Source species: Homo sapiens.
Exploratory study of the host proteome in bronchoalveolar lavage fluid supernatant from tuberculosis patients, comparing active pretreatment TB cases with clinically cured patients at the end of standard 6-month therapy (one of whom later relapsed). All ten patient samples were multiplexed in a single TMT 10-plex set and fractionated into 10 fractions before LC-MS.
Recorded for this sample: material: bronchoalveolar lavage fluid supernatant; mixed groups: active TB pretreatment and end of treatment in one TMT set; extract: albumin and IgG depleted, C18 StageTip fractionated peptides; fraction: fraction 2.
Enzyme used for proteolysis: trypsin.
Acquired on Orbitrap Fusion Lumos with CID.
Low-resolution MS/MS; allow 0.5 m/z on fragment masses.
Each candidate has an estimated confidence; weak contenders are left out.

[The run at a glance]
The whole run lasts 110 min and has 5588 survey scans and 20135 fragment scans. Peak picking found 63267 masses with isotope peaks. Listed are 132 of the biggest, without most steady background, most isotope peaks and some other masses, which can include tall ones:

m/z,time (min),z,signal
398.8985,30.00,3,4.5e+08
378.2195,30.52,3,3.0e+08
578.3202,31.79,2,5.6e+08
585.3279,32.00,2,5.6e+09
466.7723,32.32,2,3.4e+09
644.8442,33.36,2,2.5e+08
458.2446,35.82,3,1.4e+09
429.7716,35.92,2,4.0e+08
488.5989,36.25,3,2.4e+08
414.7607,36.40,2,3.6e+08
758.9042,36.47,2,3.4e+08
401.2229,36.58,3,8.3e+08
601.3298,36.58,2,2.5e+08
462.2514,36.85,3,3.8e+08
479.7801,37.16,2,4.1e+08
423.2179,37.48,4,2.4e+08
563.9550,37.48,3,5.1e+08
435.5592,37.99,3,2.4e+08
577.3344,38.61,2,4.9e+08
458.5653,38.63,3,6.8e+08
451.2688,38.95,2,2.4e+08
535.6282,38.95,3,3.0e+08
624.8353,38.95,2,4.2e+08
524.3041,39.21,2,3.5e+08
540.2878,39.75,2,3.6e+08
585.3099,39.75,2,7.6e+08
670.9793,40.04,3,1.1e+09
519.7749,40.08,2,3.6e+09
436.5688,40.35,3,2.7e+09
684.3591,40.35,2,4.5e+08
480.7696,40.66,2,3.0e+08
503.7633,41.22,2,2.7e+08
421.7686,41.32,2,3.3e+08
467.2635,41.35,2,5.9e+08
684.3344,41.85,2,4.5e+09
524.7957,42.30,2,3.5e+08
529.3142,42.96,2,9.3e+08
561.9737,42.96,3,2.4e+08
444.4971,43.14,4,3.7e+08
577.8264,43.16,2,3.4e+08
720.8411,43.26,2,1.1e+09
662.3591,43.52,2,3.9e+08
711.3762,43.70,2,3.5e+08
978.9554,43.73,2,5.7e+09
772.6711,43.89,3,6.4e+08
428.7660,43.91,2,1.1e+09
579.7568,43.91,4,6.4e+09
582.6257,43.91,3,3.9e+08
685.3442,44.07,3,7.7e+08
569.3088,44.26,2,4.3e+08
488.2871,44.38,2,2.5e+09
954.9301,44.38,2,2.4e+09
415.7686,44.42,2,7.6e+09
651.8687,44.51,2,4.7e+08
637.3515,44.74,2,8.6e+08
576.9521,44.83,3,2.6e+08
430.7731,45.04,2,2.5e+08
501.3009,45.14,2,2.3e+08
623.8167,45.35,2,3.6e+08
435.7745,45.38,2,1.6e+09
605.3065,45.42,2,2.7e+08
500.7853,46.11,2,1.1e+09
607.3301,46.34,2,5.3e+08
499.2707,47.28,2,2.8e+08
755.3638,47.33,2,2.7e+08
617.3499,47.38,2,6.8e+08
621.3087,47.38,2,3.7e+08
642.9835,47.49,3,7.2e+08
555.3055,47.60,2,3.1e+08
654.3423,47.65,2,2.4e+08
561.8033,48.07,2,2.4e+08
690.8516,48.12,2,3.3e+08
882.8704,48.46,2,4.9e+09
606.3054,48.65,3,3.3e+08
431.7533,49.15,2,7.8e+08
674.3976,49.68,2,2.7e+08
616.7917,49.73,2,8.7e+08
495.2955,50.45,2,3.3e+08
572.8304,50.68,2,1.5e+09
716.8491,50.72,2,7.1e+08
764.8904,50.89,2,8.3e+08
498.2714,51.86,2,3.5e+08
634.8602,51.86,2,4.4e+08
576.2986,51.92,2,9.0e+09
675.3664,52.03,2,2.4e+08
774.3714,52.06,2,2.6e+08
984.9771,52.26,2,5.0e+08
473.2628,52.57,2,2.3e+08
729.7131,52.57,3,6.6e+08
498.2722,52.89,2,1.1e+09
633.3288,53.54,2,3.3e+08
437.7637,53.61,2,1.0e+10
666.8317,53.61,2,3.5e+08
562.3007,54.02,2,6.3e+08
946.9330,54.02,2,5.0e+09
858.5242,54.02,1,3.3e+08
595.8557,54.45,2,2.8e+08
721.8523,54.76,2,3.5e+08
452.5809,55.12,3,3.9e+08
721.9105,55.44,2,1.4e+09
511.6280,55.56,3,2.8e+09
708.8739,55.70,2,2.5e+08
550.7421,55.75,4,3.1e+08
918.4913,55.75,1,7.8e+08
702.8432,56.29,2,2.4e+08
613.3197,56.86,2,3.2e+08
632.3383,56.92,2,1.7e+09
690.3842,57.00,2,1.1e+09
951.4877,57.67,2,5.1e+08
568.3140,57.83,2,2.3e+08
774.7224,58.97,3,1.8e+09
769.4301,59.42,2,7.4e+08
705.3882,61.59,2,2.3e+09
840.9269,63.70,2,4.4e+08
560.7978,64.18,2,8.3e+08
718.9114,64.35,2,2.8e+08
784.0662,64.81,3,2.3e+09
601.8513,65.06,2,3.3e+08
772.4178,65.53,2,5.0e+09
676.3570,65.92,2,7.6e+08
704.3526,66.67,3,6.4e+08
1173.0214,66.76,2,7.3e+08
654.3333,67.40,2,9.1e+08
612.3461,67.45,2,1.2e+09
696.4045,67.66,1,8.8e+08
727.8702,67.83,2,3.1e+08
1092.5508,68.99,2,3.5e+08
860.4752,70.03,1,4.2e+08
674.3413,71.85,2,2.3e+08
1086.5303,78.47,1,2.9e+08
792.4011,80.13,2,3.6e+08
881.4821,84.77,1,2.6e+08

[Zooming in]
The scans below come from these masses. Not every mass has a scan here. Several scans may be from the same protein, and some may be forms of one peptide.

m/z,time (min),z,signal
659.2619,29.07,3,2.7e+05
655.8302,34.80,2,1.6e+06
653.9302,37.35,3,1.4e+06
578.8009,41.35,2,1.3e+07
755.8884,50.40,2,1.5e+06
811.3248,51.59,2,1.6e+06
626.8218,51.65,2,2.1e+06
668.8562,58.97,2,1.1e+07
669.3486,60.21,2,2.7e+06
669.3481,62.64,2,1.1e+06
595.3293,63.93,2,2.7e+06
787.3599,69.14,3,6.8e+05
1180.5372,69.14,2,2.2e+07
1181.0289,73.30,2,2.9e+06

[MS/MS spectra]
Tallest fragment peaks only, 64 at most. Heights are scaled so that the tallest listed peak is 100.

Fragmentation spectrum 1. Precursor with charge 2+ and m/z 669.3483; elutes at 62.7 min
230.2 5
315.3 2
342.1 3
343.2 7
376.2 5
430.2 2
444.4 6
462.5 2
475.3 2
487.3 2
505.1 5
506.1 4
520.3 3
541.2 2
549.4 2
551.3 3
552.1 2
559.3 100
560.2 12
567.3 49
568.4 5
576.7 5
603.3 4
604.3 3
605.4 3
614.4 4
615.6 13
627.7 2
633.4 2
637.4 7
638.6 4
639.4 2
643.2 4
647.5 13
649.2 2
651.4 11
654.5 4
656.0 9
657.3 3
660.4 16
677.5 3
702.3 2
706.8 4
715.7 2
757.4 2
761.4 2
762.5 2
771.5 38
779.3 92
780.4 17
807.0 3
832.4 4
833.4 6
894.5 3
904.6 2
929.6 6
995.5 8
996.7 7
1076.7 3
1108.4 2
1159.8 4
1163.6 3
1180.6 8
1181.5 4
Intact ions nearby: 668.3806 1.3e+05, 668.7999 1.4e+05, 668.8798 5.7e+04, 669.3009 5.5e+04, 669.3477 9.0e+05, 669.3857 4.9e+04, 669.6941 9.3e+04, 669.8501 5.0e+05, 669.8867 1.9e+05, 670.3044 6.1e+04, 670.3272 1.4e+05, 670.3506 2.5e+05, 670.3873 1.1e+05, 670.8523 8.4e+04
What it could be:
* (tmt)-LTDPN(deam)SAFSR, high, 99%
Fragment assignments:
315.3	a1
343.2	b1
444.4	b2
559.3	b3
560.2	b3+i
567.3	y5
568.4	y5+i
660.4	precursor-H2O(2+)
761.4	y7-H2O
771.5	b5
779.3	y7
780.4	y7+i
929.6	b7
995.5	y9
1076.7	b8
1163.6	b9

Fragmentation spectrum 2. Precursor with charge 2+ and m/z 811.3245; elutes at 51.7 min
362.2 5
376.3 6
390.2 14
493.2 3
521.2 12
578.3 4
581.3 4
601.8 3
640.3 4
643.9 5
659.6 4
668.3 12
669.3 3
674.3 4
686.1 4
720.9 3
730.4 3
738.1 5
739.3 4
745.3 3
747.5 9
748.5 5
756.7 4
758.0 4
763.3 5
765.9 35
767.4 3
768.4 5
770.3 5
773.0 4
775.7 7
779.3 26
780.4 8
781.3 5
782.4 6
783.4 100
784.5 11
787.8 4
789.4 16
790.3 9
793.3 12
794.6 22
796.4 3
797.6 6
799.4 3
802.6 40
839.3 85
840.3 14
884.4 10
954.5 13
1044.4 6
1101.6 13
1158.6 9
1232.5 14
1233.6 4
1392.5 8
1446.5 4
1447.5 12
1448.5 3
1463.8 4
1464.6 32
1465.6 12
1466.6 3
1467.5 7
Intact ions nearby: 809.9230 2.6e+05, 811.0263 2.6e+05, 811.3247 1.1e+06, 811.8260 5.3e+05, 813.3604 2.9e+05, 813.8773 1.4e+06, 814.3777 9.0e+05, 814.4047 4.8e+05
What it could be:
* (tmt)-C(cam)MFDTC(cam)NC(cam)ER, high, 99%
Fragment assignments:
362.2	a1
390.2	b1
493.2	a2
521.2	b2
578.3	y4
640.3	a3
668.3	b3
669.3	b3+i
783.4	b4
784.5	b4+i
802.6	precursor-H2O(2+)
839.3	y6
840.3	y6+i
884.4	b5
954.5	y7
1044.4	b6
1101.6	y8
1158.6	b7
1232.5	y9
1233.6	y9+i
1447.5	b9
1448.5	b9+i

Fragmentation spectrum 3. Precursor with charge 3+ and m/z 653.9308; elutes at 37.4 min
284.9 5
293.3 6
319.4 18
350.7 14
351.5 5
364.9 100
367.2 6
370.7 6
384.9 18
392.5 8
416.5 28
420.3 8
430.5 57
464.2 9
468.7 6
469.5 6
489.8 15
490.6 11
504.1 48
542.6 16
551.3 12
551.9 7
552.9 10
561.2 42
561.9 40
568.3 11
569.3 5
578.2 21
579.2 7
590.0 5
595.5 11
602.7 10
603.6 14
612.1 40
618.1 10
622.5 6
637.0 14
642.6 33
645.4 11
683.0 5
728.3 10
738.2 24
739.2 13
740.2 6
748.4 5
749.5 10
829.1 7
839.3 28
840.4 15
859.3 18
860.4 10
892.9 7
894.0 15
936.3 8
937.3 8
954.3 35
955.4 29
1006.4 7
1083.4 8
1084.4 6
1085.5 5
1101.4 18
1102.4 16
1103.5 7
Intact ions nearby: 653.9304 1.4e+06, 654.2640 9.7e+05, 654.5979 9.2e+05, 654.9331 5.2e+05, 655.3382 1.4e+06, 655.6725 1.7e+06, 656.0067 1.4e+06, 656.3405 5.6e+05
Compared with scan 2, the neutral mass is about 338.14 Da heavier. The peaks in common include scan 2's y4, y6, y7 and y8. Shifted by that mass: scan 2's b1 to 728.3 (b4 here), b2 to 859.3 (b5 here), b3 to 1006.4 (b6 here).
What it could be:
* (tmt)-HSNC(cam)MFDTC(cam)NC(cam)ER, high, 99%
Fragment assignments:
284.9	b3(2+)
364.9	b4(2+)
367.2	b1
420.3	y6(2+)
430.5	b5(2+)
464.2	y3
468.7	y7-H2O(2+)
504.1	b6(2+)
551.3	y8(2+) or b3-NH3
561.2	b7(2+)
568.3	b3
569.3	b3+i
578.2	y4
579.2	y4+i
602.7	b8-H2O(2+)
612.1	b8(2+)
728.3	b4
738.2	y5
739.2	y5+i
839.3	y6
840.4	y6+i
859.3	b5
860.4	b5+i
936.3	y7-H2O
937.3	y7-NH3
954.3	y7
1006.4	b6
1083.4	y8-H2O
1101.4	y8
1102.4	y8+i

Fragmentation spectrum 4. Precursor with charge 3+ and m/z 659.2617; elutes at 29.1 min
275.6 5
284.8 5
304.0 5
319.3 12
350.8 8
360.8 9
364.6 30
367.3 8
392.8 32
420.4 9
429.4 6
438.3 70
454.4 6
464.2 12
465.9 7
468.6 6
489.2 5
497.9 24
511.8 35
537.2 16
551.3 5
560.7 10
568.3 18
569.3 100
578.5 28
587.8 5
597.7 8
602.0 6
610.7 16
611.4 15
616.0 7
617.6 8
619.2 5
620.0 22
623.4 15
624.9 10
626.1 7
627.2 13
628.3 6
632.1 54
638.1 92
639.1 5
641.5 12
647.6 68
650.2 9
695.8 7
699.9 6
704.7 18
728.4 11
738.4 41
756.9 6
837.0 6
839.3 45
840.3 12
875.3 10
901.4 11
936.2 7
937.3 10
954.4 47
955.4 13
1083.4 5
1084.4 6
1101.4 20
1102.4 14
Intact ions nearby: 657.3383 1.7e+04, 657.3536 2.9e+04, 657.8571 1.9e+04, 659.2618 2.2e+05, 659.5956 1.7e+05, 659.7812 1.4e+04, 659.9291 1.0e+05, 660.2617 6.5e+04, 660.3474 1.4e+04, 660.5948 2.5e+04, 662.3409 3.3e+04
Compared with scan 3, the neutral mass is about 15.99 Da heavier. Shared peaks include scan 3's b4, b4(2+), y3, y5, y6, y6(2+), y7 and y8. Shifted by that mass, divided by the ion's charge: that scan's b5 to 875.3, b5(2+) to 438.3, b6(2+) to 511.8, b7(2+) to 569.3, b8(2+) to 620.0.
What it could be:
* (tmt)-HSNC(cam)M(ox)FDTC(cam)NC(cam)ER, high, 99%
Fragment assignments:
284.8	b3(2+)
304.0	y2
364.6	b4(2+)
367.3	b1
420.4	y6(2+)
438.3	b5(2+)
454.4	b2
464.2	y3
511.8	b6(2+)
560.7	b7-NH3(2+) or b7-H2O(2+)
568.3	b3
569.3	b7(2+)
610.7	b8-H2O(2+)
620.0	b8(2+)
624.9	y9(2+)
695.8	y10-H2O(2+)
699.9	b9(2+)
704.7	y10(2+)
728.4	b4
738.4	y5
756.9	b10(2+)
837.0	b11(2+)
839.3	y6
840.3	y6+i
875.3	b5
901.4	b12(2+)
937.3	y7-NH3
954.4	y7
955.4	y7+i
1083.4	y8-H2O
1084.4	y8-NH3
1101.4	y8
1102.4	y8+i

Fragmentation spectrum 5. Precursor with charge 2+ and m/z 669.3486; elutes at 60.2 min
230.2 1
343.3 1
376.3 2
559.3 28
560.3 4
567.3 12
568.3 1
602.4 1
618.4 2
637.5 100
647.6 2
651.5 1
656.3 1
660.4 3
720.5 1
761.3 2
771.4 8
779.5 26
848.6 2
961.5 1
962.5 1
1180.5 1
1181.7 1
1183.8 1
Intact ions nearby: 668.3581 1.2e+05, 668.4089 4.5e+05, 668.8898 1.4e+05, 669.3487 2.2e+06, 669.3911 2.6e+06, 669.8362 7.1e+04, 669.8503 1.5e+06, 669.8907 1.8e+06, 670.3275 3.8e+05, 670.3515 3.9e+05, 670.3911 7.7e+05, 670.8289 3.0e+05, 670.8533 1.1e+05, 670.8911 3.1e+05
The same precursor as scan 1, but 2 min earlier. Shared peaks include scan 1's b1, b3, b5, y5 and y7.
What it could be:
* (tmt)-LTDPN(deam)SAFSR, medium, 75%
Fragment assignments:
343.3	b1
559.3	b3
560.3	b3+i
567.3	y5
568.3	y5+i
660.4	precursor-H2O(2+)
771.4	b5
779.5	y7

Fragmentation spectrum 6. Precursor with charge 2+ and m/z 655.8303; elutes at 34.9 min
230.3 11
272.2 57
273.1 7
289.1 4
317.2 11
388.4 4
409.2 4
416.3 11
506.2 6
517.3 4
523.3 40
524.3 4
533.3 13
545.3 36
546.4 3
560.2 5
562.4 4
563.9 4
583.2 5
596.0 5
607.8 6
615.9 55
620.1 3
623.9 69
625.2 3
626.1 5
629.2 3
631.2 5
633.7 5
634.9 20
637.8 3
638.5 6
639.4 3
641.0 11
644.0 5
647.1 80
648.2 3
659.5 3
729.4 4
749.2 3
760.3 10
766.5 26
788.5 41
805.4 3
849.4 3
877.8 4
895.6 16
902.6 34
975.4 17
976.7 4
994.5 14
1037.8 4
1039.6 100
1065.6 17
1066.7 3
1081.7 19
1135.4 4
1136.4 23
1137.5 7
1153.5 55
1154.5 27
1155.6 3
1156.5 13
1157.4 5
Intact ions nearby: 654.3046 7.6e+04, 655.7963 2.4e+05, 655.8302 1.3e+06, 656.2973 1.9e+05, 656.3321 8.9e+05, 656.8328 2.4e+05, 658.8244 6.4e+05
What it could be:
* (tmt)-SVENENYAR, high, 99%
Fragment assignments:
317.2	b1
388.4	a2
409.2	y3
416.3	b2
506.2	y4-NH3
517.3	a3
523.3	y4
524.3	y4+i
545.3	b3
546.4	b3+i
647.1	precursor-H2O(2+)
760.3	a5
766.5	y6
788.5	b5
895.6	y7
902.6	b6
994.5	y8
1065.6	b7
1066.7	b7+i
1136.4	b8
1137.5	b8+i

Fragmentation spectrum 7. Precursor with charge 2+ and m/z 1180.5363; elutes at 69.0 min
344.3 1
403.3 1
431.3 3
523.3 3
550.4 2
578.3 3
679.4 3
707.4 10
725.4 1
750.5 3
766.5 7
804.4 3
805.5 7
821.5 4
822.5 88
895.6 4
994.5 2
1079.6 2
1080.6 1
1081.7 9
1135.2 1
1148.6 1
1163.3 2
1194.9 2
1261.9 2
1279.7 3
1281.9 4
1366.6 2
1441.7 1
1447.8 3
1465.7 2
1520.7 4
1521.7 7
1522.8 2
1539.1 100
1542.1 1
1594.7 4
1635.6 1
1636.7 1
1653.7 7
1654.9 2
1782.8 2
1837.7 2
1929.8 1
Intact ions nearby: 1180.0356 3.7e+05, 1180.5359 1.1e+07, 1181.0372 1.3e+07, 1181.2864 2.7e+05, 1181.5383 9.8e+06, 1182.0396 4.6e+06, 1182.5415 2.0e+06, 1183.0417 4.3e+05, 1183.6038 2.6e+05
Compared with scan 6, this peptide measures about 1049.41 Da heavier. Recurring here: scan 6's y4, y6, y7 and y8. Moved by the same mass: scan 6's b1 to 1366.6 (b10 here), b2 to 1465.7 (b11 here), b3 to 1594.7 (b12 here), b5 to 1837.7 (b14 here).
What it could be:
* (tmt)-NSFEDPC(cam)SLSVENENYAR, high, 99%
Fragment assignments:
344.3	b1
403.3	a2
431.3	b2
523.3	y4
550.4	a3
578.3	b3
679.4	a4
707.4	b4
766.5	y6
804.4	b5-H2O
805.5	b5-NH3
822.5	b5
895.6	y7
994.5	y8
1079.6	b7
1080.6	b7+i
1081.7	y9
1148.6	b8-H2O
1194.9	y10
1261.9	b9-H2O
1279.7	b9
1281.9	y11
1366.6	b10
1447.8	b11-H2O
1465.7	b11
1520.7	y13-H2O
1521.7	y13-NH3
1522.8	y13-NH3+i
1539.1	y13
1594.7	b12
1653.7	y14
1654.9	y14+i
1782.8	y15
1837.7	b14

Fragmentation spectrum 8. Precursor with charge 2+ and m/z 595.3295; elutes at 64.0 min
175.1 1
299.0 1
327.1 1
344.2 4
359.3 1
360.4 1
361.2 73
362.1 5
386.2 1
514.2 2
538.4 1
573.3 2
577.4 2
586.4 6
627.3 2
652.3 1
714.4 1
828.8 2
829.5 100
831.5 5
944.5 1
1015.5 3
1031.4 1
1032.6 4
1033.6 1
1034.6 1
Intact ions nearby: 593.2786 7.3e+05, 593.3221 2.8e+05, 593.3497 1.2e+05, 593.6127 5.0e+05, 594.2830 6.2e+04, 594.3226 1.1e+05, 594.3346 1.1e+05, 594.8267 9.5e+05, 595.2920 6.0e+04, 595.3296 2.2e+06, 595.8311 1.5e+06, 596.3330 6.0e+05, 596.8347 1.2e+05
What it could be:
* (tmt)-GVQLSDWR, high, 99%
Fragment assignments:
175.1	y1
344.2	y2-NH3
361.2	y2
362.1	y2+i
386.2	b2
514.2	b3
586.4	precursor-H2O(2+)
714.4	b5
829.5	b6
1015.5	b7

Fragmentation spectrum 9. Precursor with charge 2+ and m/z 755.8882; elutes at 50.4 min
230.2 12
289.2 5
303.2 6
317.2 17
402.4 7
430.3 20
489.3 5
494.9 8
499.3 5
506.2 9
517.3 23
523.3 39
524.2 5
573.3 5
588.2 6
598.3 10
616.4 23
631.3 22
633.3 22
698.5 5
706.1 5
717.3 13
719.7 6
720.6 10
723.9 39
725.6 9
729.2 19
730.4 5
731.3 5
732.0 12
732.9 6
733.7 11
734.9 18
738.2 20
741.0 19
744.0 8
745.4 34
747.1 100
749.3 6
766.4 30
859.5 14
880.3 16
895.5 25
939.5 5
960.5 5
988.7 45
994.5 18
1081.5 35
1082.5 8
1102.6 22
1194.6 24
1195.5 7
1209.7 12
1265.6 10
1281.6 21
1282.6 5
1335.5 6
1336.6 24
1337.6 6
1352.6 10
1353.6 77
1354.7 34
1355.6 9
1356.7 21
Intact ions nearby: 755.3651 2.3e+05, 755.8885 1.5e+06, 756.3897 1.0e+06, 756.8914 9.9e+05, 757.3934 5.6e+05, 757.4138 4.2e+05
Against scan 6, the neutral mass is about 200.12 Da heavier. The peaks in common include that scan's b1, y4, y6, y7 and y8. Shifted by that mass: scan 6's b2 to 616.4 (b4 here), b3 to 745.4 (b5 here), b5 to 988.7 (b7 here), b6 to 1102.6 (b8 here), b7 to 1265.6 (b9 here).
What it could be:
* (tmt)-SLSVENENYAR, high, 99%
Fragment assignments:
289.2	a1
317.2	b1
402.4	a2
430.3	b2
489.3	a3
499.3	b3-H2O
506.2	y4-NH3
517.3	b3
523.3	y4
524.2	y4+i
598.3	b4-H2O
616.4	b4
745.4	b5
747.1	precursor-H2O(2+)
749.3	y6-NH3
766.4	y6
859.5	b6
895.5	y7
960.5	a7
988.7	b7
994.5	y8
1081.5	y9
1082.5	y9+i
1102.6	b8
1194.6	y10
1195.5	y10+i
1265.6	b9
1336.6	b10
1337.6	b10+i

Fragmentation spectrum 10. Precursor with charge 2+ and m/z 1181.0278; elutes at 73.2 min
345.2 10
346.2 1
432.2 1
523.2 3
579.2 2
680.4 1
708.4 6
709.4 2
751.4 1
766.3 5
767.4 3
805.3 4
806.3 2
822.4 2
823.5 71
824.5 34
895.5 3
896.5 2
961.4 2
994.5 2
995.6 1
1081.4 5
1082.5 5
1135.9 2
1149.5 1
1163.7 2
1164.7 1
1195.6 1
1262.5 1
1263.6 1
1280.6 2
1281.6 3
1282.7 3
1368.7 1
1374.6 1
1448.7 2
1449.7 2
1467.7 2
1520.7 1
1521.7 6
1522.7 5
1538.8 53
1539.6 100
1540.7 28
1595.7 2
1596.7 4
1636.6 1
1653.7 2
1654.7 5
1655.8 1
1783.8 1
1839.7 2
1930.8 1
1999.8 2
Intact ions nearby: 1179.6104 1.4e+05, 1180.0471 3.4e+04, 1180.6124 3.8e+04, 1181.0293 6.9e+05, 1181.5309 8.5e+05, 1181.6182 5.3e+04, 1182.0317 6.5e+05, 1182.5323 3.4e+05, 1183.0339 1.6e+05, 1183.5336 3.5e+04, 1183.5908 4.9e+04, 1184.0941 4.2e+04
Compared with scan 7, the neutral mass is about 0.98 Da heavier. Recurring here: scan 7's y4, y6, y7, y8, y9, y11, y13 and y14.
What it could be:
* (tmt)-N(deam)SFEDPC(cam)SLSVENENYAR, high, 98%
Fragment assignments:
345.2	b1
523.2	y4
708.4	b4
709.4	b4+i
766.3	y6
767.4	y6+i
805.3	b5-H2O
823.5	b5
824.5	b5+i
895.5	y7
896.5	y7+i
994.5	y8
1081.4	y9
1280.6	b9
1281.6	y11
1282.7	y11+i
1521.7	y13-NH3
1522.7	y13-NH3+i
1538.8	y13
1595.7	b12
1653.7	y14

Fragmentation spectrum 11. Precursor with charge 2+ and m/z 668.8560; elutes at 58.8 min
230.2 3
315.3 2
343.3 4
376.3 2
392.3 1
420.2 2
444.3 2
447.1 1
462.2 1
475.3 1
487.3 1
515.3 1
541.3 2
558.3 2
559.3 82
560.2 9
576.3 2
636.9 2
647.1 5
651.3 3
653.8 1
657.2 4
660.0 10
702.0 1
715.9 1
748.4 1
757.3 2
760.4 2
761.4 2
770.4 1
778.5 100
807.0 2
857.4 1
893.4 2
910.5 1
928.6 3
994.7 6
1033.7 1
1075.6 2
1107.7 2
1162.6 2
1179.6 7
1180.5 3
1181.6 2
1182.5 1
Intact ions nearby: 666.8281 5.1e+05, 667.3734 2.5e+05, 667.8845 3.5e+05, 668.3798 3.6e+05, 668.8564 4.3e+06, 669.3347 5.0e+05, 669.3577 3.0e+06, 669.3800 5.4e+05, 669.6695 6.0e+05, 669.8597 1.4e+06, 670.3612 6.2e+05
Relative to scan 1, this peptide measures about 0.98 Da lighter. The peaks in common include scan 1's b1, b2 and b3.
What it could be:
* (tmt)-LTDPNSAFSR, high, 99%
Fragment assignments:
315.3	a1
343.3	b1
444.3	b2
559.3	b3
560.2	b3+i
660.0	precursor-H2O(2+)
760.4	y7-H2O
778.5	y7
928.6	b7
994.7	y9
1075.6	b8

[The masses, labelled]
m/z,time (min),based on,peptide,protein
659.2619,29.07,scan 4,(tmt)-HSNC(cam)M(ox)FDTC(cam)NC(cam)ER,MUC5B
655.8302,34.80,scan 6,(tmt)-SVENENYAR,MUC5B
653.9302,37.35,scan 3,(tmt)-HSNC(cam)MFDTC(cam)NC(cam)ER,MUC5B
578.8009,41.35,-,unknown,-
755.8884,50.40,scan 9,(tmt)-SLSVENENYAR,MUC5B
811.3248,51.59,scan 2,(tmt)-C(cam)MFDTC(cam)NC(cam)ER,MUC5B (or a close relative)
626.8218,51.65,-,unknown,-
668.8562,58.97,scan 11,(tmt)-LTDPNSAFSR,MUC5B
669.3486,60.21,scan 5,(tmt)-LTDPN(deam)SAFSR (uncertain),"MUC5B, if the peptide is right"
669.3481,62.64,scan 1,(tmt)-LTDPN(deam)SAFSR,MUC5B
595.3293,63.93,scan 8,(tmt)-GVQLSDWR,MUC5B
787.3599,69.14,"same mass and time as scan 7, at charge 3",(tmt)-NSFEDPC(cam)SLSVENENYAR,MUC5B
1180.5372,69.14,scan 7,(tmt)-NSFEDPC(cam)SLSVENENYAR,MUC5B
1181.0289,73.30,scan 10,(tmt)-N(deam)SFEDPC(cam)SLSVENENYAR,MUC5B

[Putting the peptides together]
- Scans 1, 2, 3, 4, 6, 7, 8, 9, 10 and 11: 7 peptides of Mucin-5B (MUC5B, Q9HC84). These scans cover residues 602-619, 625-634, 645-657 and 677-684 of its 5762 residues. 1 of the peptides could also come from a close relative. Scan 5 may belong here too.